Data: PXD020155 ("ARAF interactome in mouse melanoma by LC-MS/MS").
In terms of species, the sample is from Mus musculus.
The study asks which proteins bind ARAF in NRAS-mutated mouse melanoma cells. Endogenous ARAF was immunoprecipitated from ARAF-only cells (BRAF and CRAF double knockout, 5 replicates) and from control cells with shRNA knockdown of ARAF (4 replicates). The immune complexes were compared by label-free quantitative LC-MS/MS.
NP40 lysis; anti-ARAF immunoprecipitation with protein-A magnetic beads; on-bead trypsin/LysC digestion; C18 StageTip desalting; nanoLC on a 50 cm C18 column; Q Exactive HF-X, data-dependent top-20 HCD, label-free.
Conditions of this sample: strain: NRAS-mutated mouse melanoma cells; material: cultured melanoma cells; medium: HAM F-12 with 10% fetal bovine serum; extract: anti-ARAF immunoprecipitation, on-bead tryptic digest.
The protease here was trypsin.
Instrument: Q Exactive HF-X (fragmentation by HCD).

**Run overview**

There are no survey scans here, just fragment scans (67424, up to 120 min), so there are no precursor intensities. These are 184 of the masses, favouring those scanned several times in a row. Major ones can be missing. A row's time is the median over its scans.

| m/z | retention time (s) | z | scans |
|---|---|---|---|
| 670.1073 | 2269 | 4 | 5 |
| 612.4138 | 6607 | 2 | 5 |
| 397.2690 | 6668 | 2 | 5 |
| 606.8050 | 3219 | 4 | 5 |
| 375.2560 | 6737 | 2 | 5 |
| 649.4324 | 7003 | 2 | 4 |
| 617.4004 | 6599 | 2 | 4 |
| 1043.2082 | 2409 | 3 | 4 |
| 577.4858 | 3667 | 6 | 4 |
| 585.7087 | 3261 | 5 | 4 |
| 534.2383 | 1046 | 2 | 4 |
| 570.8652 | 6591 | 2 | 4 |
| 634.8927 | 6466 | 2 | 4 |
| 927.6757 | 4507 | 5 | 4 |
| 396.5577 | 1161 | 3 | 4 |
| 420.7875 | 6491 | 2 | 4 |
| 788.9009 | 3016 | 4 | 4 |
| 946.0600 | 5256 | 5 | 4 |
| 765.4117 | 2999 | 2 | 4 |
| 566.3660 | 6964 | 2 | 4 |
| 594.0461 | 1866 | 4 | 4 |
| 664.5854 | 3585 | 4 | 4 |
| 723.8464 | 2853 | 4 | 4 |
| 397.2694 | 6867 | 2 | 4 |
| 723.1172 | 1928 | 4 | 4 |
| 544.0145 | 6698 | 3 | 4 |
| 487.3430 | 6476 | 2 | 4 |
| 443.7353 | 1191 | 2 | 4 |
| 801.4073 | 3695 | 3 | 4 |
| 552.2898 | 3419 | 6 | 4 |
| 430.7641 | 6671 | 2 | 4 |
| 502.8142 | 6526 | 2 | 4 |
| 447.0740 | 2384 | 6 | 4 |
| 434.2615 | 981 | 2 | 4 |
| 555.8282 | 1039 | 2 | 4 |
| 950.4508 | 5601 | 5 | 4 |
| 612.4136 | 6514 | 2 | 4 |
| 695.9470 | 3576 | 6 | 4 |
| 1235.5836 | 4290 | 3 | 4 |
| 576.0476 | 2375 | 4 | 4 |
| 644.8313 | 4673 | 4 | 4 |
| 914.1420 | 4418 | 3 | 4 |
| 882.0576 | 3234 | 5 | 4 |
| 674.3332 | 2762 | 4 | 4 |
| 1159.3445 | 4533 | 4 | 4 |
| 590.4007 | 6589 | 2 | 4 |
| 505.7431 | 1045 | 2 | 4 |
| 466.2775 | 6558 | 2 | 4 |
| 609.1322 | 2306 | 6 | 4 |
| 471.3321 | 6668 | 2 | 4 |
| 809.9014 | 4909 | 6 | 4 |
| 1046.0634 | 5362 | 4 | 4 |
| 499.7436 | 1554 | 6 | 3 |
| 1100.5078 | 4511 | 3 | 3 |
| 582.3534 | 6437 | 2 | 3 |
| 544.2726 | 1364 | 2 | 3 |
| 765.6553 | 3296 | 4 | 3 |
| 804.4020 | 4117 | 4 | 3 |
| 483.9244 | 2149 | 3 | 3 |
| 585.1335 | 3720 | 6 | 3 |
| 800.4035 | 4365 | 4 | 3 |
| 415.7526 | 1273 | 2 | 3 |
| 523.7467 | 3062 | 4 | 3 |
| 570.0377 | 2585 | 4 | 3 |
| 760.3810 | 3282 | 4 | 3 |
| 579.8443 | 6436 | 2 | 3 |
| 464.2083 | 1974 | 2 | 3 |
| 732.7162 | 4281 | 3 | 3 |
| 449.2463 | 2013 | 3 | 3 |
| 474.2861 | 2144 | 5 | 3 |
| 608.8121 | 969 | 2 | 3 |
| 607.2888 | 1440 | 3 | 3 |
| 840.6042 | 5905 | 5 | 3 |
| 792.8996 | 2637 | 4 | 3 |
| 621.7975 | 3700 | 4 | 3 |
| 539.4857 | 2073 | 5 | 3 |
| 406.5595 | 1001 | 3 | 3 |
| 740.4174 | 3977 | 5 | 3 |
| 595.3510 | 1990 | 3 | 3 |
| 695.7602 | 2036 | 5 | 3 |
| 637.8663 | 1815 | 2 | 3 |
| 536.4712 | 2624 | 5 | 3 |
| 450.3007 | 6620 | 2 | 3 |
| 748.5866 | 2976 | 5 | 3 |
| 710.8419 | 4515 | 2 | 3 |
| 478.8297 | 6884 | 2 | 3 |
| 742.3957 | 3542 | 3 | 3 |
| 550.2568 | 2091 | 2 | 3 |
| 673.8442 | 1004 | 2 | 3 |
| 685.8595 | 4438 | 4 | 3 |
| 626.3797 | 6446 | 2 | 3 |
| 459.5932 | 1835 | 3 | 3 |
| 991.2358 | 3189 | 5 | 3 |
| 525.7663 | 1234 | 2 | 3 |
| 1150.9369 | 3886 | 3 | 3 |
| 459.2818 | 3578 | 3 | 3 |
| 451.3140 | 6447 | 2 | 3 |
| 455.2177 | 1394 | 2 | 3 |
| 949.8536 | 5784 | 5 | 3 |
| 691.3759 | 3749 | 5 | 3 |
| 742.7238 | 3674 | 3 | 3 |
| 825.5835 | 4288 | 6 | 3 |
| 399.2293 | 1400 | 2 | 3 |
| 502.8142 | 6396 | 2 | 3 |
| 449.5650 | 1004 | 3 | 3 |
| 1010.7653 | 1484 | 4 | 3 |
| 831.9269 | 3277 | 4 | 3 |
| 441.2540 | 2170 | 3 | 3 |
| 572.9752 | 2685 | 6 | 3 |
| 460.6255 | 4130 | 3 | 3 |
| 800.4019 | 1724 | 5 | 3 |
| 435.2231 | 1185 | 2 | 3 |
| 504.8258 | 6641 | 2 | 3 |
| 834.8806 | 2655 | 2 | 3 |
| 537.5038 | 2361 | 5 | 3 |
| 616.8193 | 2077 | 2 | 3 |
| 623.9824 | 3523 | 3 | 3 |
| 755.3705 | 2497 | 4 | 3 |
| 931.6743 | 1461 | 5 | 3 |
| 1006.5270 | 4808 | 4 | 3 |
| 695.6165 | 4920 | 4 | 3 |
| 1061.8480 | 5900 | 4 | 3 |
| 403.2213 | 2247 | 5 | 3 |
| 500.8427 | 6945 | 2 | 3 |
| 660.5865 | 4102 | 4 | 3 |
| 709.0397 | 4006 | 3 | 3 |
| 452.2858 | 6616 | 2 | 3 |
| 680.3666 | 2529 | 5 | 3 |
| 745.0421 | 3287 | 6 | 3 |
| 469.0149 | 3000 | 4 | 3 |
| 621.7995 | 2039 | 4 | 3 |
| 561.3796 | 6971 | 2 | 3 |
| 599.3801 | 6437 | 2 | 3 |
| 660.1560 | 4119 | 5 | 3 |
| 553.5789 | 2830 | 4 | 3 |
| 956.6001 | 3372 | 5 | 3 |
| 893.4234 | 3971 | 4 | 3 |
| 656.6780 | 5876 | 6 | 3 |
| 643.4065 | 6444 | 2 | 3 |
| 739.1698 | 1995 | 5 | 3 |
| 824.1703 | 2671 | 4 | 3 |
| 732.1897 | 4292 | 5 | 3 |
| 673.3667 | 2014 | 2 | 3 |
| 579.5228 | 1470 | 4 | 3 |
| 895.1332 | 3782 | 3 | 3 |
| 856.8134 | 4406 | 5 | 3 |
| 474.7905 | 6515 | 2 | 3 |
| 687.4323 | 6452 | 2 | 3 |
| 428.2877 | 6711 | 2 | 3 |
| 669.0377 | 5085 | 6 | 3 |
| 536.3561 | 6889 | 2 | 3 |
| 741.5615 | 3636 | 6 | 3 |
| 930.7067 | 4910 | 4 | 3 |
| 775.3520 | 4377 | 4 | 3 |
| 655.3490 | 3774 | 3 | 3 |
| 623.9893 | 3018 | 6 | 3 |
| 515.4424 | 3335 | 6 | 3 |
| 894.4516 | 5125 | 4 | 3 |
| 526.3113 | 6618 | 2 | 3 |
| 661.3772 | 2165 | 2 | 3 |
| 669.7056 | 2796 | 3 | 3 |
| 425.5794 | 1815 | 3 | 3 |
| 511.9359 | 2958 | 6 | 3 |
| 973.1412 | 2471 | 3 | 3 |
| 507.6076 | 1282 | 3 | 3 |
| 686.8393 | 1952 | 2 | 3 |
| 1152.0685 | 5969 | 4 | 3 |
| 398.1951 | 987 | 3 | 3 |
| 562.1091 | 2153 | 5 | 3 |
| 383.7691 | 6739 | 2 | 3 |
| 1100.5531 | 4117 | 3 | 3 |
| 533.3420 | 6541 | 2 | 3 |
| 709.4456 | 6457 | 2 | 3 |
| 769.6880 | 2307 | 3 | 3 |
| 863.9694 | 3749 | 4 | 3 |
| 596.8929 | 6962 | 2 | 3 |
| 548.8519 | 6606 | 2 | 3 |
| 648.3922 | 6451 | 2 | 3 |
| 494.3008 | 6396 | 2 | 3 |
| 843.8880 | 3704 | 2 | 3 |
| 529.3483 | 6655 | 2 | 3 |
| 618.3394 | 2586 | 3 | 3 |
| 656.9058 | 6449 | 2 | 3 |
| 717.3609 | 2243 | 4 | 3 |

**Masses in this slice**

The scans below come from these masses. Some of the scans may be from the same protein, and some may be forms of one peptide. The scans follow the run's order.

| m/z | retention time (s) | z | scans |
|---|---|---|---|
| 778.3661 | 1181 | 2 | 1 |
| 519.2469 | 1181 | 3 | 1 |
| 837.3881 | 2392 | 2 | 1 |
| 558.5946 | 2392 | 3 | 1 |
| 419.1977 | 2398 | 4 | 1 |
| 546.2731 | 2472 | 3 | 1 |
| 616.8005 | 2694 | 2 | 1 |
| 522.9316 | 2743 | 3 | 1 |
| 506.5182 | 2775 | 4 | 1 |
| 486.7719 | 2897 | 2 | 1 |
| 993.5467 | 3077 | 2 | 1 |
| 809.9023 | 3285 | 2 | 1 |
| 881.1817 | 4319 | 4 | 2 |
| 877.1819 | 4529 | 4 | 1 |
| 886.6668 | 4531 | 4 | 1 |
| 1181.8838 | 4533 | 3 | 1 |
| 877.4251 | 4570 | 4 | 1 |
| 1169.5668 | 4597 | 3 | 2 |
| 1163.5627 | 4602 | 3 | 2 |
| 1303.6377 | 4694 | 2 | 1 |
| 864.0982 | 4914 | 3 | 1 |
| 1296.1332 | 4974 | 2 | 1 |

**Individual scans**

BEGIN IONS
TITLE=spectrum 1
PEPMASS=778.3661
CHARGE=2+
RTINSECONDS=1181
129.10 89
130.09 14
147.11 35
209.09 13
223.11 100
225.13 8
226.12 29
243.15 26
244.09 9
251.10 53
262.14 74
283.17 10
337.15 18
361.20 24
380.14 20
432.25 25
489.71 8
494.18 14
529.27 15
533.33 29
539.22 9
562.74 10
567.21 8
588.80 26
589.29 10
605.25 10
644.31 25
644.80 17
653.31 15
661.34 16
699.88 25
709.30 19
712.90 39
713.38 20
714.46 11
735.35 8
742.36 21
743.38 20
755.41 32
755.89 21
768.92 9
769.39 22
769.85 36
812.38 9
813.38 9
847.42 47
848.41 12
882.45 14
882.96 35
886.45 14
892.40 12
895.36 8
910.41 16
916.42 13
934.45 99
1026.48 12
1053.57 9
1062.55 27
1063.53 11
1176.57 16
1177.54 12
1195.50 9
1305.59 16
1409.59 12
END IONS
Identified fragments: 223.11 = a2, 934.45 = y9, 129.10 = y1-H2O, 262.14 = y2, 251.10 = b2, 847.42 = y8, 769.85 = parent-NH3++, 147.11 = y1, 1062.55 = y10, 588.80 = y11++, 432.25 = y4, 644.31 = y6-NH3, 361.20 = y3, 380.14 = b3, 709.30 = b6, 644.80 = y12-NH3++, 1176.57 = y11, 1305.59 = y12, 661.34 = y6, 653.31 = y12++, 130.09 = y1-NH3, 494.18 = b4, 916.42 = y9-H2O, 1409.59 = b13, 605.25 = b5-NH3, 562.74 = b10++, 1195.50 = b11, 244.09 = int. EN, 895.36 = b8, 489.71 = b9-H2O++
Leading candidate: SYENKSGETQAVDK - 0.99
From: FMR1-interacting protein NUFIP2 (Nufip2, Q5F2E7)

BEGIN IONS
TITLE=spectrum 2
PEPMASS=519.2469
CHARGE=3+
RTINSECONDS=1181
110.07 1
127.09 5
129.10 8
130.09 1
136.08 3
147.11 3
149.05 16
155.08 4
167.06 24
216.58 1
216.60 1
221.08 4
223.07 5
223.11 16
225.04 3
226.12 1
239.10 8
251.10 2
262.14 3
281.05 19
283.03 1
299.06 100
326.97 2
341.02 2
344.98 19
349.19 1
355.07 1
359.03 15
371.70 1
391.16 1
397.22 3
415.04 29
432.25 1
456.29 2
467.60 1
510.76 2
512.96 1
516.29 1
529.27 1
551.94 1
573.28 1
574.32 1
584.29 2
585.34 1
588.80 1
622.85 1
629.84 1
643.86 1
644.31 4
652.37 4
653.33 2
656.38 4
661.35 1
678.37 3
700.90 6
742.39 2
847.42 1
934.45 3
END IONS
Same neutral mass as scan 1, at another charge and at about the same time. The peaks in common include that scan's b2, y1, y2, y4, y6, y8, y9 and y11++.
Identified fragments: 223.11 = a2, 129.10 = y1-H2O, 934.45 = y9, 136.08 = immonium Y, 147.11 = y1, 262.14 = y2, 653.33 = y12++, 251.10 = b2, 432.25 = y4, 130.09 = y1-NH3, 588.80 = y11++, 847.42 = y8, 661.35 = y6
Leading candidate: SYENKSGETQAVDK - 0.90
From: FMR1-interacting protein NUFIP2 (Nufip2, Q5F2E7)

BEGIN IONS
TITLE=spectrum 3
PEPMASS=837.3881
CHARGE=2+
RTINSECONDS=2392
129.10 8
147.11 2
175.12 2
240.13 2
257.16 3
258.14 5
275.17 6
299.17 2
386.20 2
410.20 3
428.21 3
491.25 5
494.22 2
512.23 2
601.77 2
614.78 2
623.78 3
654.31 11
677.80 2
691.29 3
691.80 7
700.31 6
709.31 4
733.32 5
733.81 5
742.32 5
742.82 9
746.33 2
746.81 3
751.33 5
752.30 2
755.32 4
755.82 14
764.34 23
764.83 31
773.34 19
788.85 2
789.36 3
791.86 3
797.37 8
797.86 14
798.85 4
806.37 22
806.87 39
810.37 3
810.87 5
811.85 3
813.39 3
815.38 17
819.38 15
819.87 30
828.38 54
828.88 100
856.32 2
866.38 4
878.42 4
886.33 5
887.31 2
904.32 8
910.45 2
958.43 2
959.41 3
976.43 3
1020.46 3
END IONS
Identified fragments: 828.88 = parent-NH3++, 828.38 = parent-H2O++, 764.83 = y13-NH3++, 764.34 = b13++, 755.82 = b13-NH3++, 654.31 = y5, 129.10 = y1-H2O, 904.32 = y7, 691.80 = b12-NH3++, 700.31 = b12++, 275.17 = y2, 258.14 = y2-NH3, 886.33 = y7-H2O, 491.25 = y4, 755.32 = b13-H2O++, 623.78 = y10++, 257.16 = y2-H2O, 691.29 = b12-H2O++, 1020.46 = b9, 410.20 = b4-H2O, 428.21 = b4, 299.17 = b3, 614.78 = y10-H2O++, 147.11 = y1, 887.31 = y7-NH3, 512.23 = b5-NH3, 386.20 = y3-H2O
Leading candidate: QGLETLKPDYSEQK with a calcium ion in place of two protons (+37.947 Da) (unlocalised) - 0.90
From: FMR1-interacting protein NUFIP2 (Nufip2, Q5F2E7)

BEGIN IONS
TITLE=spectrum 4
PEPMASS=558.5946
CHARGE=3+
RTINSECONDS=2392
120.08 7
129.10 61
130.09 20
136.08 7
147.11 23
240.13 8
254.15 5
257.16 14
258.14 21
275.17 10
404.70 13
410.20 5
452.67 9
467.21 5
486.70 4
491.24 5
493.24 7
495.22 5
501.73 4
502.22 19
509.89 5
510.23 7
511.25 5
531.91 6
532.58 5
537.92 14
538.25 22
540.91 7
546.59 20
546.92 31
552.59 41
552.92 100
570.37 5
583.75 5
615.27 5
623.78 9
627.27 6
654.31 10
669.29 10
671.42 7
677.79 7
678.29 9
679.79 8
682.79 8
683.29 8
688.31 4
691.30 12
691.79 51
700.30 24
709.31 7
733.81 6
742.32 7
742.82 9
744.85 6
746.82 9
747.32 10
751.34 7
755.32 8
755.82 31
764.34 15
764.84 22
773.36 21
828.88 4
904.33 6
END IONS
Same neutral mass as scan 3, in a different charge state and at about the same time. The peaks in common include that scan's b12++, b13++, y1, y2, y4, y5, y7 and y10++.
Identified fragments: 552.92 = parent-NH3+++, 129.10 = y1-H2O, 691.79 = b12-NH3++, 552.59 = parent-H2O+++, 755.82 = b13-NH3++, 700.30 = b12++, 147.11 = y1, 764.84 = y13-NH3++, 258.14 = y2-NH3, 773.36 = y13++, 130.09 = y1-NH3, 502.22 = b9-NH3++, 764.34 = b13++, 257.16 = y2-H2O, 691.30 = b12-H2O++, 275.17 = y2, 654.31 = y5, 452.67 = y7++, 623.78 = y10++, 755.32 = b13-H2O++, 679.79 = y11-NH3++, 136.08 = immonium Y, 627.27 = b11-NH3++, 744.85 = y12++, 904.33 = y7, 511.25 = b5-H2O, 491.24 = y4, 615.27 = y10-NH3++, 410.20 = b4-H2O, 583.75 = b10-NH3++, 688.31 = y11++, 501.73 = b9-H2O++
Leading candidate: QGLETLKPDYSEQK with a calcium ion in place of two protons (+37.947 Da) (unlocalised) - 0.90
From: FMR1-interacting protein NUFIP2 (Nufip2, Q5F2E7)

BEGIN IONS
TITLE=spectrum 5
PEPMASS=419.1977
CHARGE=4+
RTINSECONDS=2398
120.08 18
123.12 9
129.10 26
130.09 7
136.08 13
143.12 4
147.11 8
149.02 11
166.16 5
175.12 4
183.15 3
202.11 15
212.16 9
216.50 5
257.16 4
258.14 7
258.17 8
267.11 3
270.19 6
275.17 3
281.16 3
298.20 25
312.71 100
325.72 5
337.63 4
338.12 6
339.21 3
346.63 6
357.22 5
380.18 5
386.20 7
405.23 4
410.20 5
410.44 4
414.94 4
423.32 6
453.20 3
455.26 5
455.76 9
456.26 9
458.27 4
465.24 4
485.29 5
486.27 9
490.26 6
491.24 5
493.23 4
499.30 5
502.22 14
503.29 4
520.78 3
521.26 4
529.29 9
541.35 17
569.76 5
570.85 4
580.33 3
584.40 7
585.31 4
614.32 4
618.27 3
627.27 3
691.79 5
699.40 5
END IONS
Identified fragments: 129.10 = y1-H2O, 136.08 = immonium Y, 147.11 = y1, 258.14 = y2-NH3, 130.09 = y1-NH3, 338.12 = y5-NH3++, 346.63 = y5++, 410.20 = b4-H2O, 691.79 = b12-NH3++, 257.16 = y2-H2O, 414.94 = parent-NH3++++, 337.63 = y5-H2O++, 275.17 = y2, 281.16 = b3-H2O
Leading candidate: QGLETLKPDYSEQK plus a calcium ion in place of two protons (+37.947 Da), site not determined - 0.40
From: FMR1-interacting protein NUFIP2 (Nufip2, Q5F2E7), if the peptide is right

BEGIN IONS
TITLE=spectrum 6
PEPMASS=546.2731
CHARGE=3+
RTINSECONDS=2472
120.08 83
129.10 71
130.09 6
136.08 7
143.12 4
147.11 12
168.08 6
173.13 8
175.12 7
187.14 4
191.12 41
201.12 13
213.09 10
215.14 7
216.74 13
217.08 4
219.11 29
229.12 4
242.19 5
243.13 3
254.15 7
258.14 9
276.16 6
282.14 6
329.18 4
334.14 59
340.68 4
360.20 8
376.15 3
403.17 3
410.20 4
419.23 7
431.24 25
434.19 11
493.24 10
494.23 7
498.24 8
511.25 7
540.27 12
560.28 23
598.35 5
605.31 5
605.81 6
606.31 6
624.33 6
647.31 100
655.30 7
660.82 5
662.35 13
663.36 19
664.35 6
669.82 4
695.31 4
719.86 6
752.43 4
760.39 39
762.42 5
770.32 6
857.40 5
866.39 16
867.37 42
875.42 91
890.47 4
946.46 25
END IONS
Against scan 3, this peptide measures about 36.96 Da lighter. Recurring here: that scan's y1. Moved by the same mass, divided by the ion's charge: that scan's y7 to 867.37, y10++ to 605.31.
Identified fragments: 129.10 = y1-H2O, 867.37 = y7, 540.27 = parent-H2O+++, 147.11 = y1, 434.19 = y7++, 258.14 = y2-H2O, 498.24 = y8++, 655.30 = y5, 136.08 = immonium Y, 511.25 = b5-H2O, 130.09 = y1-NH3, 276.16 = y2, 770.32 = y6, 282.14 = b3-NH3, 168.08 = b2-H2O, 624.33 = b6-H2O, 606.31 = y10++ iso2, 605.81 = y10++ iso1, 660.82 = y11-H2O++, 605.31 = y10++, 410.20 = b4-H2O, 752.43 = b7-H2O, 669.82 = y11++
Leading candidate: QGLETLKPDYSEQ[Deamidated]K - 0.99
From: FMR1-interacting protein NUFIP2 (Nufip2, Q5F2E7)

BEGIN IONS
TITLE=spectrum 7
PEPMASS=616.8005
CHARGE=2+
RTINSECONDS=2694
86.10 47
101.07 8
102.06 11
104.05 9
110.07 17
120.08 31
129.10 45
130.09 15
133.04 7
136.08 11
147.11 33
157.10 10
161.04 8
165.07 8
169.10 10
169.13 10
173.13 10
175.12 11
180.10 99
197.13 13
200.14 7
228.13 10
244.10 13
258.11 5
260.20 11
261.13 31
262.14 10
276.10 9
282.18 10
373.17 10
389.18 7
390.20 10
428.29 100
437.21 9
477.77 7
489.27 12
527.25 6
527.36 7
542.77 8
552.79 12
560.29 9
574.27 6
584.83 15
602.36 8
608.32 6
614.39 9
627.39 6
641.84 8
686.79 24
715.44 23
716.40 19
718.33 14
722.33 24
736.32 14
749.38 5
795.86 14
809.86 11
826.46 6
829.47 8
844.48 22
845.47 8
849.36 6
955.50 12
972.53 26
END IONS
Identified fragments: 86.10 = immonium L/I, 129.10 = y1-H2O, 147.11 = y1, 716.40 = y6, 130.09 = y1-NH3, 489.27 = y4, 102.06 = immonium E, 390.20 = y3, 262.14 = y2, 373.17 = y3-NH3, 161.04 = b2, 602.36 = y5, 829.47 = y7, 101.07 = immonium Q, 133.04 = a2
Leading candidate: GCENLNLVQDK - 0.99
From: FMR1-interacting protein NUFIP2 (Nufip2, Q5F2E7)
Probably mixed in: IM[Oxidation]QETSVPALK (2+), giving 260.20 = y2, 261.13 = b2, 389.18 = b3, 428.29 = y4, 527.36 = y5, 614.39 = y6, 715.44 = y7, 844.48 = y8, 972.53 = y9

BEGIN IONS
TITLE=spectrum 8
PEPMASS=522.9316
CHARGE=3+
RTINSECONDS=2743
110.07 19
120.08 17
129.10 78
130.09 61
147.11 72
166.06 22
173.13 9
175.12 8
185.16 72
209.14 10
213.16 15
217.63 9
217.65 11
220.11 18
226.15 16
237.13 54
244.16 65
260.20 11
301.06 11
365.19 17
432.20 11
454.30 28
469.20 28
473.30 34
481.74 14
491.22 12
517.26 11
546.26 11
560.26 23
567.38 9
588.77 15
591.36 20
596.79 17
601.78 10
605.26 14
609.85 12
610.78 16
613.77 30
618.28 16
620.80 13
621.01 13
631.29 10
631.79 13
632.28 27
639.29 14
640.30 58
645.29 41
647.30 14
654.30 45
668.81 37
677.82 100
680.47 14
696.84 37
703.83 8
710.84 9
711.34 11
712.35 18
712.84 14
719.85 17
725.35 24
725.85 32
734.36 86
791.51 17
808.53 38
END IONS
Identified fragments: 677.82 = y12++, 734.36 = y13++, 129.10 = y1-H2O, 147.11 = y1, 185.16 = a2, 130.09 = y1-NH3, 668.81 = y12-H2O++, 725.85 = y13-NH3++, 725.35 = y13-H2O++, 213.16 = b2, 620.80 = y11++, 517.26 = parent-NH3+++, 260.20 = y2
Leading candidate: VLNGNQQVVETSLK with a calcium ion in place of two protons (+37.947 Da) (unlocalised) - 0.40
From: FMR1-interacting protein NUFIP2 (Nufip2, Q5F2E7), if the peptide is right

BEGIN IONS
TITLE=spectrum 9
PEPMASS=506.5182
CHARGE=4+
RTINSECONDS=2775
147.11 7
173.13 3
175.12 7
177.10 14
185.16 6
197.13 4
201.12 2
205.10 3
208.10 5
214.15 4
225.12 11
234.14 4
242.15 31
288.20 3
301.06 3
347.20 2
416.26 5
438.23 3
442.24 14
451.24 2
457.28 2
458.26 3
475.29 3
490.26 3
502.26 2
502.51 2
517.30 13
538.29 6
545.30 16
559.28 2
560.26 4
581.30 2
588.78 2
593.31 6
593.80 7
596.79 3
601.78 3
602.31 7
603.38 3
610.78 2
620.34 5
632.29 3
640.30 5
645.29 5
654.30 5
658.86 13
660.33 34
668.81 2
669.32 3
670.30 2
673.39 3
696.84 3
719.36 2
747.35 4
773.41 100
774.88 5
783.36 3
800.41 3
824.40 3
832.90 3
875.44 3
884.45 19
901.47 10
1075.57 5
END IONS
Identified fragments: 147.11 = y1, 185.16 = a2, 774.88 = b14++, 603.38 = y5, 458.26 = y4-NH3, 475.29 = y4, 502.26 = parent-NH3++++, 502.51 = parent-NH3++++ iso1, 457.28 = y4-H2O
Leading candidate: VLNGNQQVVETSLKQTVK plus a calcium ion in place of two protons (+37.947 Da), site not determined - 0.40
From: FMR1-interacting protein NUFIP2 (Nufip2, Q5F2E7), if the peptide is right

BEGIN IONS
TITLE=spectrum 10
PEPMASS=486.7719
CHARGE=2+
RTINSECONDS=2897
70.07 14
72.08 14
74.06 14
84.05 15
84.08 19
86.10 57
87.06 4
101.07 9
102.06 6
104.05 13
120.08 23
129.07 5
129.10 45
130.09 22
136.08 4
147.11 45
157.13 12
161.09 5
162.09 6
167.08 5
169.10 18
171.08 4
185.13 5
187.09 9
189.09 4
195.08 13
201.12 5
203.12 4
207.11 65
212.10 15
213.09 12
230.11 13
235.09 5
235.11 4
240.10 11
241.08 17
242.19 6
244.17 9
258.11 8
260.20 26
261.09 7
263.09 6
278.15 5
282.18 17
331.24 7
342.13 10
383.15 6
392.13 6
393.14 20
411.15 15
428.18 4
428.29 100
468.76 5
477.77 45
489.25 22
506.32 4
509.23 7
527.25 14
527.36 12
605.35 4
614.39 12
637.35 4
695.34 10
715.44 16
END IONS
Identified fragments: 428.29 = y4, 86.10 = immonium L/I, 129.10 = y1-H2O, 147.11 = y1, 477.77 = parent-H2O++, 260.20 = y2, 130.09 = y1-NH3, 84.08 = immonium K-NH3, 169.10 = int. PA, 282.18 = int. PAL, 241.08 = b2-NH3, 715.44 = y7, 84.05 = immonium E-H2O, 70.07 = immonium P, 527.25 = b5-H2O, 72.08 = immonium V, 74.06 = immonium T, 230.11 = a2, 527.36 = y5, 614.39 = y6, 157.13 = int. AL-CO, 240.10 = b2-H2O, 695.34 = b7-H2O, 342.13 = b3-NH3, 101.07 = a1, 258.11 = b2, 331.24 = y3, 242.19 = y2-H2O, 102.06 = immonium E, 161.09 = int. TS-CO, 185.13 = int. AL, 171.08 = int. TS-H2O, 428.18 = b4-H2O, 189.09 = int. TS
Leading candidate: QETSVPALK - 0.99
From: FMR1-interacting protein NUFIP2 (Nufip2, Q5F2E7)

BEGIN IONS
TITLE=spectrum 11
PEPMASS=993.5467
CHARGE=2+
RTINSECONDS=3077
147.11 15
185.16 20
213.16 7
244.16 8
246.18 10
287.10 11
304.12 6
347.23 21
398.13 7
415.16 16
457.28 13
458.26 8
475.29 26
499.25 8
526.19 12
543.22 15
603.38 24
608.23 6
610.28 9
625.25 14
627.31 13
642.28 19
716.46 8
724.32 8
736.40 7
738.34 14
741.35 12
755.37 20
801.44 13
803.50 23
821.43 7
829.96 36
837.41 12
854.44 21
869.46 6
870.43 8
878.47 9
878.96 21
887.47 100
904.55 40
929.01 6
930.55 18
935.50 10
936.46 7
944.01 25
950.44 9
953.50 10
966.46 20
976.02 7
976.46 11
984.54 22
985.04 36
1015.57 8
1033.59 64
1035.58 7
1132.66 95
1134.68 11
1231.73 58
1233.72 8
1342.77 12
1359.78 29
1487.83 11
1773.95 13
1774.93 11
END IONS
Identified fragments: 887.47 = y16++, 1132.66 = y10, 1033.59 = y9, 1231.73 = y11, 904.55 = y8, 985.04 = parent-NH3++, 829.96 = y15++, 1359.78 = y12, 475.29 = y4, 944.01 = y17++, 603.38 = y5, 803.50 = y7, 984.54 = parent-H2O++, 347.23 = y3, 854.44 = b8, 878.96 = y16-NH3++, 185.16 = a2, 755.37 = b7, 415.16 = int. N[Deamidated]GNQ, 147.11 = y1, 738.34 = b7-NH3, 627.31 = b6, 1773.95 = y16, 801.44 = y14++, 457.28 = y4-H2O, 837.41 = b8-NH3, 1342.77 = y12-NH3, 287.10 = int. N[Deamidated]GN, 1487.83 = y13, 935.50 = b9-H2O, 953.50 = b9, 246.18 = y2, 878.47 = y16-H2O++, 610.28 = b6-NH3, 716.46 = y6, 1015.57 = y9-H2O, 458.26 = y4-NH3, 499.25 = b5, 213.16 = b2, 821.43 = y15-NH3++
Leading candidate: VLN[Deamidated]GNQQVVETSLKQTVK - 0.99
From: FMR1-interacting protein NUFIP2 (Nufip2, Q5F2E7)

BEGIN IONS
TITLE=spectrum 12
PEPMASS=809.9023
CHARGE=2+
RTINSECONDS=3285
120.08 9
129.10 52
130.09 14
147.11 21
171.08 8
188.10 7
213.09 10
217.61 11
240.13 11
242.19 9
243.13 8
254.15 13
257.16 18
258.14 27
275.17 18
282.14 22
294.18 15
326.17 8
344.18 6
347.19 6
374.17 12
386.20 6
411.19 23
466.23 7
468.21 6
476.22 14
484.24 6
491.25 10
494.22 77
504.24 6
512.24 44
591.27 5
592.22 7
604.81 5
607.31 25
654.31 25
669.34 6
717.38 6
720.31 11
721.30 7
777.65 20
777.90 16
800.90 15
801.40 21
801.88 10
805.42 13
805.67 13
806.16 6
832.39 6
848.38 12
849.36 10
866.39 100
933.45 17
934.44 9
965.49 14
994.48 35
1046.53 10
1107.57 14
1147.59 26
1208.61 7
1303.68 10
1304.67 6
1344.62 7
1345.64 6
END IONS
Against scan 3, this peptide measures about 54.97 Da lighter. The peaks in common include scan 3's y1, y2, y4 and y5. Shifted by that mass: that scan's b9 to 965.49.
Identified fragments: 866.39 = y7, 494.22 = b5-H2O, 129.10 = y1-H2O, 512.24 = b5, 994.48 = y8, 258.14 = y2-NH3, 654.31 = y5, 607.31 = b6-H2O, 411.19 = b4, 282.14 = b3, 147.11 = y1, 801.40 = parent-H2O++ iso1, 275.17 = y2, 257.16 = y2-H2O, 800.90 = parent-H2O++, 965.49 = b9, 130.09 = y1-NH3, 1107.57 = y9, 254.15 = a3, 848.38 = y7-H2O, 491.25 = y4, 213.09 = int. PD, 849.36 = y7-NH3, 242.19 = int. LK, 243.13 = int. LE, 326.17 = int. LET-H2O, 1208.61 = y10, 1344.62 = b12, 592.22 = int. PDYSE, 386.20 = y3-H2O, 344.18 = int. LET, 669.34 = y11++, 504.24 = int. KPDY, 484.24 = a5, 604.81 = y10++
Leading candidate: [Gln->pyro-Glu]-QGLETLKPDYSEQK - 0.99
From: FMR1-interacting protein NUFIP2 (Nufip2, Q5F2E7)

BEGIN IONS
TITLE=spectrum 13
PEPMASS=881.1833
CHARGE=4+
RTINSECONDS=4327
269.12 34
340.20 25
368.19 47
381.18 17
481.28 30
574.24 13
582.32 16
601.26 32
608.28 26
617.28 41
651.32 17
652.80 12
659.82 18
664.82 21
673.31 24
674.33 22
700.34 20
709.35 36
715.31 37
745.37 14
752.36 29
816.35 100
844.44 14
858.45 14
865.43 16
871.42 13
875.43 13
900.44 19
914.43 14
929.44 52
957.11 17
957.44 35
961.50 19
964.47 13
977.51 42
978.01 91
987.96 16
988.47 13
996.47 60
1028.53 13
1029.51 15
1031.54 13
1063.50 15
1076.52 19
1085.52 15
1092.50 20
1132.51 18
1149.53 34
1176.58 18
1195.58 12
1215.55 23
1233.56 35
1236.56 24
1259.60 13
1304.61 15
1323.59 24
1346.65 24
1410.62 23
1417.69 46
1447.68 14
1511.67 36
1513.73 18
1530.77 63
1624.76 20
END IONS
Identified fragments: 816.35 = y7, 1530.77 = b15, 996.47 = y19++, 929.44 = y8, 368.19 = int. PNGV, 1417.69 = b14, 617.28 = b12++, 715.31 = y6, 1511.67 = y14, 709.35 = b14++, 1233.56 = b12, 1149.53 = y10, 269.12 = int. PNG, 601.26 = y5, 481.28 = int. PNGVI, 752.36 = y7-CH4SO, 608.28 = b12-H2O++, 1346.65 = b13, 1236.56 = y11, 1323.59 = y12, 673.31 = b7, 1410.62 = y13, 1215.55 = b12-H2O, 664.82 = b13-H2O++, 1092.50 = y9, 1624.76 = y15, 700.34 = b14-H2O++, 1513.73 = b15-NH3, 1132.51 = b11, 381.18 = y3, 582.32 = int. PNGVIT, 987.96 = y19-NH3++, 1085.52 = y10-CH4SO, 1447.68 = y14-CH4SO, 964.47 = y19-CH4SO++, 574.24 = b6, 1195.58 = y23++
Leading candidate: SGETQAVDKTDTIAIPNGVITSSSGYITNGYM[Oxidation]SK - 0.99
From: FMR1-interacting protein NUFIP2 (Nufip2, Q5F2E7)

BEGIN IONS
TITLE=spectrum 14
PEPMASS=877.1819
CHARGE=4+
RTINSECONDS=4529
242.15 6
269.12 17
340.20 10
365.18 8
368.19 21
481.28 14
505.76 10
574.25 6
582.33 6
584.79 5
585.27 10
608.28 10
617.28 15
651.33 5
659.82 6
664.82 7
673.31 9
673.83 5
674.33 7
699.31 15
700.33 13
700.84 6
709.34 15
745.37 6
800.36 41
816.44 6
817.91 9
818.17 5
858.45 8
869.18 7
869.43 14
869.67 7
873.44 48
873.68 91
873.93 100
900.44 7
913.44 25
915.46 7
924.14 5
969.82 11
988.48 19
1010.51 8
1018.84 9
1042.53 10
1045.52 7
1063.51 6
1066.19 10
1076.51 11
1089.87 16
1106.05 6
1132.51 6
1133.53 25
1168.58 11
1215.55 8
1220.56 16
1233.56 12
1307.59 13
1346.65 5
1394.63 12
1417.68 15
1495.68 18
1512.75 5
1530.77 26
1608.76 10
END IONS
Compared with scan 13, this peptide measures about 16.01 Da lighter. Recurring here: that scan's b7, b11, b12, b12++, b13, b14, b14++ and b15. Moved by the same mass: scan 13's y5 to 585.27, y6 to 699.31, y7 to 800.36, y8 to 913.44, y9 to 1076.51.
Identified fragments: 800.36 = y7, 1530.77 = b15, 1133.53 = y10, 913.44 = y8, 368.19 = int. PNGV, 988.48 = y19++, 1495.68 = y14, 269.12 = int. PNG, 1220.56 = y11, 1417.68 = b14, 699.31 = y6, 617.28 = b12++, 709.34 = b14++, 481.28 = int. PNGVI, 1307.59 = y12, 1233.56 = b12, 1394.63 = y13, 1076.51 = y9, 1608.76 = y15, 608.28 = b12-H2O++, 585.27 = y5, 673.31 = b7, 365.18 = y3, 1215.55 = b12-H2O, 664.82 = b13-H2O++, 674.33 = b13++ iso1, 574.25 = b6, 582.33 = int. PNGVIT, 1132.51 = b11, 1512.75 = b15-H2O, 1346.65 = b13, 673.83 = b13++
Leading candidate: SGETQAVDKTDTIAIPNGVITSSSGYITNGYMSK - 0.99
From: FMR1-interacting protein NUFIP2 (Nufip2, Q5F2E7)

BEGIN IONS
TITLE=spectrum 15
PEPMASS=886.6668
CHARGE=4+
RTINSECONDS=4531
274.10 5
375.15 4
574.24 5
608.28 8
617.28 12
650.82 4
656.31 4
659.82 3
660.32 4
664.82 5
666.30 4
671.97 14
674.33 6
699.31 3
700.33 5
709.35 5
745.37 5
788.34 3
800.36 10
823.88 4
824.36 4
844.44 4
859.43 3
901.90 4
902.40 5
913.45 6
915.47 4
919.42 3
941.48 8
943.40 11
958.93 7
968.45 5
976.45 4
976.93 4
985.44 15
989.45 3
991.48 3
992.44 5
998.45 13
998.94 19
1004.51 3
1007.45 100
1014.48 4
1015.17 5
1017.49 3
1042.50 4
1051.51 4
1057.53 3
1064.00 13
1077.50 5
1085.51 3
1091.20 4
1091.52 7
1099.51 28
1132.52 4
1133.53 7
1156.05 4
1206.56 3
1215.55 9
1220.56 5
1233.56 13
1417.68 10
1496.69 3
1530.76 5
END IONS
Identified fragments: nothing assigned
Leading candidate: none found

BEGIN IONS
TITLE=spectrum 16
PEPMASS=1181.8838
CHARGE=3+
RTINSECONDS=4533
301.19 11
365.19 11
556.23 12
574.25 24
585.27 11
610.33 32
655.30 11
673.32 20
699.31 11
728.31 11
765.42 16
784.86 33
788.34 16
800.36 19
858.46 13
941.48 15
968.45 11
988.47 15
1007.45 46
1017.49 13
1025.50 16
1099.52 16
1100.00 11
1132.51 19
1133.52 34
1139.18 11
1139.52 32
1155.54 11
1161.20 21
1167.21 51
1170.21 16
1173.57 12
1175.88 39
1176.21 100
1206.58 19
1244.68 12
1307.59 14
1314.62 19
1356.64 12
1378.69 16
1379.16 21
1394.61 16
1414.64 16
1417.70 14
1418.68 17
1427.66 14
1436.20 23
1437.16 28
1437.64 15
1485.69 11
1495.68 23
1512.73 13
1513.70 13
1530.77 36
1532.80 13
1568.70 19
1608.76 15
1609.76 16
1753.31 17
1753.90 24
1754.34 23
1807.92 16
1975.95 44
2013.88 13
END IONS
Identified fragments: nothing assigned
Leading candidate: none found

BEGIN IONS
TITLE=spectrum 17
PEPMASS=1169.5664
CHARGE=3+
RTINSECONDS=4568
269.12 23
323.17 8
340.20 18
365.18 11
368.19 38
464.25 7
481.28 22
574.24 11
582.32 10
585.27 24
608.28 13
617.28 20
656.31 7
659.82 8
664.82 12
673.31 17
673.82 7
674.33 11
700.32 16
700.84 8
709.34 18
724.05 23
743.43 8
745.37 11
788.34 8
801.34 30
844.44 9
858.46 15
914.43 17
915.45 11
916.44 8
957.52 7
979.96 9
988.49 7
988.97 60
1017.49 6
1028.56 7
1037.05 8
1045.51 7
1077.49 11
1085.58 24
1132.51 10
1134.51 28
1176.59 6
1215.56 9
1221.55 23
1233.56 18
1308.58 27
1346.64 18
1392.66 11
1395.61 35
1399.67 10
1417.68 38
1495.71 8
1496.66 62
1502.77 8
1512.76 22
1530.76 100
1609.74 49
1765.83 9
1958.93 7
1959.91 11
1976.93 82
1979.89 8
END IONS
Against scan 14, this peptide measures about 0.98 Da heavier. Shared peaks include scan 14's b12++, b13, b13++, b14, b14++, b15, y3 and y5. Shifted by that mass: scan 14's y7 to 801.34, y8 to 914.43, y9 to 1077.49, y10 to 1134.51, y11 to 1221.55.
Identified fragments: 1530.76 = b15, 1976.93 = y19, 1496.66 = y14, 988.97 = y19++, 1609.74 = y15, 368.19 = int. PNGV, 1417.68 = b14, 1395.61 = y13, 801.34 = y7, 1134.51 = y10, 1308.58 = y12, 585.27 = y5, 269.12 = int. PNG, 1221.55 = y11, 1512.76 = b15-H2O, 481.28 = int. PNGVI, 617.28 = b12++, 1233.56 = b12, 1346.64 = b13, 709.34 = b14++, 914.43 = y8, 673.31 = b7, 608.28 = b12-H2O++, 664.82 = b13-H2O++, 674.33 = b13++ iso1, 574.24 = b6, 1077.49 = y9, 365.18 = y3, 1959.91 = y19-NH3, 1132.51 = b11, 582.32 = int. PNGVIT, 1399.67 = b14-H2O, 979.96 = y19-H2O++, 1215.56 = b12-H2O, 1765.83 = y17, 916.44 = b9, 700.84 = b14-NH3++, 1502.77 = a15, 788.34 = b8, 1045.51 = y20++, 673.82 = b13++, 1958.93 = y19-H2O, 1017.49 = b10
Leading candidate: SGETQAVDKTDTIAIPNGVITSSSGYITN[Deamidated]GYMSK - 0.98
From: FMR1-interacting protein NUFIP2 (Nufip2, Q5F2E7)

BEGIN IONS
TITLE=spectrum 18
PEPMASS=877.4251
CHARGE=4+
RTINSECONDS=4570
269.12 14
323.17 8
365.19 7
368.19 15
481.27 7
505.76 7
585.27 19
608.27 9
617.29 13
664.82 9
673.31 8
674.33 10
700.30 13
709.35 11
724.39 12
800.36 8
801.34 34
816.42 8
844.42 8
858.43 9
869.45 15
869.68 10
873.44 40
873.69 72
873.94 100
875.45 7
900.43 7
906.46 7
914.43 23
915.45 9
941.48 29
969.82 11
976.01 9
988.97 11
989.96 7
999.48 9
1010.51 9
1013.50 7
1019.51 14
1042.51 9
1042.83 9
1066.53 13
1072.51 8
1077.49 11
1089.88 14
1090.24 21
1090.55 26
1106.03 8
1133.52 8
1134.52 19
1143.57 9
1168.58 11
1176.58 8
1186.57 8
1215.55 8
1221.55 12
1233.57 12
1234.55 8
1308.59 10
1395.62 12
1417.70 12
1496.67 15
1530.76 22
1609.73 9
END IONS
Same neutral mass as scan 17, in a different charge state and at about the same time. Recurring here: that scan's y9, y10, y11, y12, y13, y14, y15 and y19++.
Identified fragments: 801.34 = y7, 914.43 = y8, 1530.76 = b15, 585.27 = y5, 1134.52 = y10, 368.19 = int. PNGV, 1496.67 = y14, 269.12 = int. PNG, 700.30 = y6, 617.29 = b12++, 1233.57 = b12, 1417.70 = b14, 1395.62 = y13, 1221.55 = y11, 988.97 = y19++, 709.35 = b14++, 1077.49 = y9, 1308.59 = y12, 608.27 = b12-H2O++, 664.82 = b13-H2O++, 1143.57 = b23++, 1609.73 = y15, 999.48 = b10-H2O, 1215.55 = b12-H2O, 1072.51 = y21-NH3++, 673.31 = b7, 365.19 = y3, 481.27 = int. PNGVI
Leading candidate: SGETQAVDKTDTIAIPNGVITSSSGYITN[Deamidated]GYMSK - 0.90
From: FMR1-interacting protein NUFIP2 (Nufip2, Q5F2E7)

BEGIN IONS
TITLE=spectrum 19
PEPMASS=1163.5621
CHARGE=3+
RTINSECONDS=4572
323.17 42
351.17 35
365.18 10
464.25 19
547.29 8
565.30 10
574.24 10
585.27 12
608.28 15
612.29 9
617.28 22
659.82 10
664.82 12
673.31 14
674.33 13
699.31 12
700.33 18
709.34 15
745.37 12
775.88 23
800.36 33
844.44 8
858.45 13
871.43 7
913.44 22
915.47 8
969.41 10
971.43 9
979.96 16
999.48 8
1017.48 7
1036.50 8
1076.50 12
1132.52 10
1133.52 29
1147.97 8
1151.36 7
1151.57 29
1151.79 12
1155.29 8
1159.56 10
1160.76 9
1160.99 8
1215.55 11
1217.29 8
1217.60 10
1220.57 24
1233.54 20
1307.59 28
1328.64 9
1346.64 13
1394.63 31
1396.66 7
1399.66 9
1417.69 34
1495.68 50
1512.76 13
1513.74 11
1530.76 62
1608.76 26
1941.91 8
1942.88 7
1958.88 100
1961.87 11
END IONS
Compared with scan 14, the neutral mass is about 17.03 Da lighter. The peaks in common include scan 14's y8, y9, y10, y11, y12, y13, y14 and y15. Shifted by that mass, divided by the ion's charge: that scan's y19++ to 979.96.
Identified fragments: 1530.76 = b15, 1495.68 = y14, 351.17 = int. PN[Ammonia-loss]GV, 1417.69 = b14, 800.36 = y7, 1394.63 = y13, 1133.52 = y10, 1307.59 = y12, 1608.76 = y15, 1220.57 = y11, 617.28 = b12++, 913.44 = y8, 1233.54 = b12, 464.25 = int. PN[Ammonia-loss]GVI, 700.33 = b14-H2O++, 979.96 = y19++, 709.34 = b14++, 608.28 = b12-H2O++, 673.31 = b7, 1512.76 = b15-H2O, 1346.64 = b13, 664.82 = b13-H2O++, 585.27 = y5, 699.31 = y6, 1076.50 = y9, 1513.74 = b15-NH3, 1215.55 = b12-H2O, 574.24 = b6, 1132.52 = b11, 365.18 = y3, 565.30 = int. PN[Ammonia-loss]GVIT, 1328.64 = b13-H2O, 1399.66 = b14-H2O, 999.48 = b10-H2O, 1941.91 = y19-NH3, 1036.50 = y20++, 1017.48 = b10
Leading candidate: SGETQAVDKTDTIAIPN[Ammonia-loss]GVITSSSGYITNGYMSK - 0.60
From: FMR1-interacting protein NUFIP2 (Nufip2, Q5F2E7), if the peptide is right

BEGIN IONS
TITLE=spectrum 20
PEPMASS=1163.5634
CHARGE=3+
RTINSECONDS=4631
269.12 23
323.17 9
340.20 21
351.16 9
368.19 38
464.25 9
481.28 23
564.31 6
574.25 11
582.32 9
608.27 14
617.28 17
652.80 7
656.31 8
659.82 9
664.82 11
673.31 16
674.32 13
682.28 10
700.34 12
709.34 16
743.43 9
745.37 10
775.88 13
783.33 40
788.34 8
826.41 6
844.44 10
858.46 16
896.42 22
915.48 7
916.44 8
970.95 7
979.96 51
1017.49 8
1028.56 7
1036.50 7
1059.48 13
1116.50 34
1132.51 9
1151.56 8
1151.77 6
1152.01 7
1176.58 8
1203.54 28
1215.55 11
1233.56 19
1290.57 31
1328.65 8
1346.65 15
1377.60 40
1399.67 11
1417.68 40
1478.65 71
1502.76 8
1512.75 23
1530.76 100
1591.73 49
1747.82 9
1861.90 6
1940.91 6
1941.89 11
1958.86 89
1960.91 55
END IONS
Relative to scan 14, this peptide measures about 17.03 Da lighter. The peaks in common include scan 14's b7, b11, b12, b12++, b13, b14, b14++ and b15. Shifted by that mass: scan 14's y6 to 682.28, y7 to 783.33, y8 to 896.42, y9 to 1059.48, y10 to 1116.50.
Identified fragments: 1530.76 = b15, 1478.65 = y14, 979.96 = y19++, 1591.73 = y15, 1377.60 = y13, 783.33 = y7, 1417.68 = b14, 368.19 = int. PNGV, 1116.50 = y10, 1290.57 = y12, 1203.54 = y11, 269.12 = int. PNG, 1512.75 = b15-H2O, 481.28 = int. PNGVI, 896.42 = y8, 1233.56 = b12, 617.28 = b12++, 673.31 = b7, 709.34 = b14++, 1346.65 = b13, 608.27 = b12-H2O++, 1059.48 = y9, 700.34 = b14-H2O++, 664.82 = b13-H2O++, 1941.89 = y19-NH3, 1399.67 = b14-H2O, 574.25 = b6, 1215.55 = b12-H2O, 682.28 = y6, 1132.51 = b11, 1747.82 = y17, 582.32 = int. PNGVIT, 788.34 = b8, 916.44 = b9, 1017.49 = b10, 1328.65 = b13-H2O, 1502.76 = a15, 1036.50 = y20++, 970.95 = y19-H2O++, 1940.91 = y19-H2O
Leading candidate: SGETQAVDKTDTIAIPNGVITSSSGYITN[Ammonia-loss]GYMSK - 0.65
From: FMR1-interacting protein NUFIP2 (Nufip2, Q5F2E7), if the peptide is right

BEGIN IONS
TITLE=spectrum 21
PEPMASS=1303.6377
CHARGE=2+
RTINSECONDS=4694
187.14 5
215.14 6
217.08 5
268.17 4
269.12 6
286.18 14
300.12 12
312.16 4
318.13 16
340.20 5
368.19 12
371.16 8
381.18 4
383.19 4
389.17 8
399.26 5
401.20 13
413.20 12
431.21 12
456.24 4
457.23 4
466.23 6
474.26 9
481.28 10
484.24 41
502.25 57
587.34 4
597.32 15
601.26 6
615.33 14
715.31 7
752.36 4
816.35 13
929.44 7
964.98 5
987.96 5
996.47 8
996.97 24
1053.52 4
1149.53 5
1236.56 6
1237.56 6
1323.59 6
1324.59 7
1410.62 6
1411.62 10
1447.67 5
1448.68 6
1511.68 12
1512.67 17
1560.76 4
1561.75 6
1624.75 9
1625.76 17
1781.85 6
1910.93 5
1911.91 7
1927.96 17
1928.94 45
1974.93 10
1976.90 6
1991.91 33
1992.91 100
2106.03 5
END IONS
Against scan 13, the neutral mass is about 915.44 Da lighter. Recurring here: that scan's y8, y10, y11, y12, y13, y14, y15 and y19++. Shifted by that mass: that scan's b12 to 318.13 (b3 here), b13 to 431.21 (b4 here), b14 to 502.25 (b5 here), b15 to 615.33 (b6 here).
Identified fragments: 502.25 = b5, 484.24 = b5-H2O, 1625.76 = y15 iso1, 1512.67 = y14 iso1, 318.13 = b3, 597.32 = b6-H2O, 286.18 = int. TIA, 615.33 = b6, 816.35 = y7, 401.20 = int. DTIA, 431.21 = b4, 300.12 = b3-H2O, 413.20 = b4-H2O, 368.19 = int. PNGV, 1511.68 = y14, 481.28 = int. PNGVI, 1411.62 = y13 iso1, 1624.75 = y15, 474.26 = a5, 996.47 = y19++, 1324.59 = y12 iso1, 929.44 = y8, 715.31 = y6, 215.14 = int. TI, 1448.68 = y14-CH4SO iso1, 1410.62 = y13, 601.26 = y5, 1237.56 = y11 iso1, 1236.56 = y11, 1561.75 = y15-CH4SO iso1, 1323.59 = y12, 269.12 = int. PNG, 217.08 = b2, 1149.53 = y10, 1447.67 = y14-CH4SO, 187.14 = int. TI-CO, 399.26 = int. TIAI, 987.96 = y19-NH3++, 587.34 = a6, 381.18 = y3, 268.17 = int. TIA-H2O, 752.36 = y7-CH4SO, 1560.76 = y15-CH4SO
Leading candidate: TDTIAIPNGVITSSSGYITNGYM[Oxidation]SK - 0.99
From: FMR1-interacting protein NUFIP2 (Nufip2, Q5F2E7)

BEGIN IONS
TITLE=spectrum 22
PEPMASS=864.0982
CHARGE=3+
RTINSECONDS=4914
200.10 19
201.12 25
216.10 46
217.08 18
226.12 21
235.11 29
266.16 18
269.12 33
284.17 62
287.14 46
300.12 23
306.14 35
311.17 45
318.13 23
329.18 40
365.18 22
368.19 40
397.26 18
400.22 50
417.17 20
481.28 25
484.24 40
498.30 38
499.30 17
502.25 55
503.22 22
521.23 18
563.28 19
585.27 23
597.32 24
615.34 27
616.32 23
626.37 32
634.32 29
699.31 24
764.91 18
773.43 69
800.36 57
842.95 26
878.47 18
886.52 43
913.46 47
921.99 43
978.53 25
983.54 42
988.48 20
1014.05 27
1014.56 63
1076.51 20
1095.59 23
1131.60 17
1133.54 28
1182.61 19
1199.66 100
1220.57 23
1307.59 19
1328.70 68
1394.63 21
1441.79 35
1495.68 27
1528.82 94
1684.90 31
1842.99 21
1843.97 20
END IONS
Compared with scan 21, this peptide measures about 15.99 Da lighter. Recurring here: that scan's b2, b3, b5 and b6. Moved by the same mass: scan 21's y5 to 585.27, y6 to 699.31, y7 to 800.36, y8 to 913.46, y10 to 1133.54.
Identified fragments: 800.36 = y7, 502.25 = b5, 913.46 = y8, 311.17 = int. ITN-H2O, 368.19 = int. PNGV, 329.18 = int. ITN, 484.24 = b5-H2O, 269.12 = int. PNG, 1133.54 = y10, 1495.68 = y14, 615.34 = b6, 481.28 = int. PNGVI, 699.31 = y6, 597.32 = b6-H2O, 1095.59 = b11, 300.12 = b3-H2O, 585.27 = y5, 318.13 = b3, 1220.57 = y11, 365.18 = y3, 1394.63 = y13, 988.48 = y19++, 1076.51 = y9, 1307.59 = y12, 217.08 = b2
Leading candidate: TDTIAIPNGVITSSSGYITNGYMSK - 0.99
From: FMR1-interacting protein NUFIP2 (Nufip2, Q5F2E7)

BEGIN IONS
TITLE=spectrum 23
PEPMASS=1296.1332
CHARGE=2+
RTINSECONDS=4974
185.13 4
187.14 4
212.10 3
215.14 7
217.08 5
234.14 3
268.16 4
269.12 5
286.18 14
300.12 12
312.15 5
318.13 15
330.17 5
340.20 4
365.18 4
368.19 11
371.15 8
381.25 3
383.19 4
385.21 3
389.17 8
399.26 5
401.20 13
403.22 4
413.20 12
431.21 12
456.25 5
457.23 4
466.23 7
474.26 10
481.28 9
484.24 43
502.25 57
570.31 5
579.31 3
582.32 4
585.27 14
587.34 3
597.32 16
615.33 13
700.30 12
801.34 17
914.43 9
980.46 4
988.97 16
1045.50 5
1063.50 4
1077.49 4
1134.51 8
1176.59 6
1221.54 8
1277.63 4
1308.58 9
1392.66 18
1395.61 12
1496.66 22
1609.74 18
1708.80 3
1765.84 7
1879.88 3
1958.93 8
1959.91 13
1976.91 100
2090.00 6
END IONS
Relative to scan 22, this peptide measures about 0.98 Da heavier. The peaks in common include that scan's b2, b3, b5, b6, y3 and y5. Moved by the same mass: that scan's y6 to 700.30, y7 to 801.34, y8 to 914.43, y9 to 1077.49, y10 to 1134.51.
Identified fragments: 502.25 = b5, 484.24 = b5-H2O, 1496.66 = y14, 1609.74 = y15, 801.34 = y7, 988.97 = y19++, 597.32 = b6-H2O, 318.13 = b3, 585.27 = y5, 286.18 = int. TIA, 615.33 = b6, 401.20 = int. DTIA, 1959.91 = y19-NH3, 300.12 = b3-H2O, 1395.61 = y13, 413.20 = b4-H2O, 431.21 = b4, 700.30 = y6, 368.19 = int. PNGV, 474.26 = a5, 1308.58 = y12, 914.43 = y8, 481.28 = int. PNGVI, 1134.51 = y10, 1221.54 = y11, 215.14 = int. TI, 1765.84 = y17, 2090.00 = y20, 312.15 = int. DTI-H2O, 217.08 = b2, 269.12 = int. PNG, 330.17 = int. DTI, 1045.50 = y20++, 399.26 = int. TIAI, 582.32 = int. PNGVIT, 185.13 = int. IA, 980.46 = y19-NH3++, 365.18 = y3, 187.14 = int. TI-CO, 268.16 = int. TIA-H2O, 403.22 = a4, 1077.49 = y9, 587.34 = a6, 234.14 = y2, 1879.88 = y18, 1708.80 = y16, 212.10 = int. PN
Leading candidate: TDTIAIPNGVITSSSGYITN[Deamidated]GYMSK - 0.99
From: FMR1-interacting protein NUFIP2 (Nufip2, Q5F2E7)

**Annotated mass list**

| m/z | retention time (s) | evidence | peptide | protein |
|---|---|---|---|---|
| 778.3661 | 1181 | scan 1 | SYENKSGETQAVDK | Nufip2 |
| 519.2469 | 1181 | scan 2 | SYENKSGETQAVDK | Nufip2 |
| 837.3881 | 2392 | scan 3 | QGLETLKPDYSEQK, carrying a calcium ion in place of two protons (+37.947 Da) at an undetermined site | Nufip2 |
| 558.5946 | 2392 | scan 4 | QGLETLKPDYSEQK with a calcium ion in place of two protons (+37.947 Da) (unlocalised) | Nufip2 |
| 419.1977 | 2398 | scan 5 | QGLETLKPDYSEQK plus a calcium ion in place of two protons (+37.947 Da), site not determined (only a guess) | Nufip2, if the peptide is right |
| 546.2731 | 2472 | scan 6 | QGLETLKPDYSEQ[Deamidated]K | Nufip2 |
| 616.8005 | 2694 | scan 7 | GCENLNLVQDK | Nufip2 |
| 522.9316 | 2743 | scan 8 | VLNGNQQVVETSLK plus a calcium ion in place of two protons (+37.947 Da), site not determined (only a guess) | Nufip2, if the peptide is right |
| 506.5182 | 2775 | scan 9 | VLNGNQQVVETSLKQTVK and a calcium ion in place of two protons (+37.947 Da), position not fixed by the fragments (only a guess) | Nufip2, if the peptide is right |
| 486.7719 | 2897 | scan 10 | QETSVPALK | Nufip2 |
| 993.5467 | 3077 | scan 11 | VLN[Deamidated]GNQQVVETSLKQTVK | Nufip2 |
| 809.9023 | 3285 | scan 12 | [Gln->pyro-Glu]-QGLETLKPDYSEQK | Nufip2 |
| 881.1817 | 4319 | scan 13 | SGETQAVDKTDTIAIPNGVITSSSGYITNGYM[Oxidation]SK | Nufip2 |
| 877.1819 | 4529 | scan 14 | SGETQAVDKTDTIAIPNGVITSSSGYITNGYMSK | Nufip2 |
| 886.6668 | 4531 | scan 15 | unlabelled | - |
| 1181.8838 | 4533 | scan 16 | unlabelled | - |
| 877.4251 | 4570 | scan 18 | SGETQAVDKTDTIAIPNGVITSSSGYITN[Deamidated]GYMSK | Nufip2 |
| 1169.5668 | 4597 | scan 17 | SGETQAVDKTDTIAIPNGVITSSSGYITN[Deamidated]GYMSK | Nufip2 |
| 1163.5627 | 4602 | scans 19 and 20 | SGETQAVDKTDTIAIPNGVITSSSGYITN[Ammonia-loss]GYMSK (uncertain) | Nufip2, if the peptide is right |
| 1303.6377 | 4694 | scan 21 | TDTIAIPNGVITSSSGYITNGYM[Oxidation]SK | Nufip2 |
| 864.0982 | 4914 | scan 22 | TDTIAIPNGVITSSSGYITNGYMSK | Nufip2 |
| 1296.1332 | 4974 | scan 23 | TDTIAIPNGVITSSSGYITN[Deamidated]GYMSK | Nufip2 |

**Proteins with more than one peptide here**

- Scans 1, 2, 3, 4, 6, 7, 10, 11, 12, 13, 14, 17, 18, 21, 22 and 23: 7 peptides of FMR1-interacting protein NUFIP2 (Nufip2, Q5F2E7). These scans cover residues 124-141, 168-206, 234-244 and 247-269 of its 692 residues. Scans 5, 8, 9, 19 and 20 may belong here too.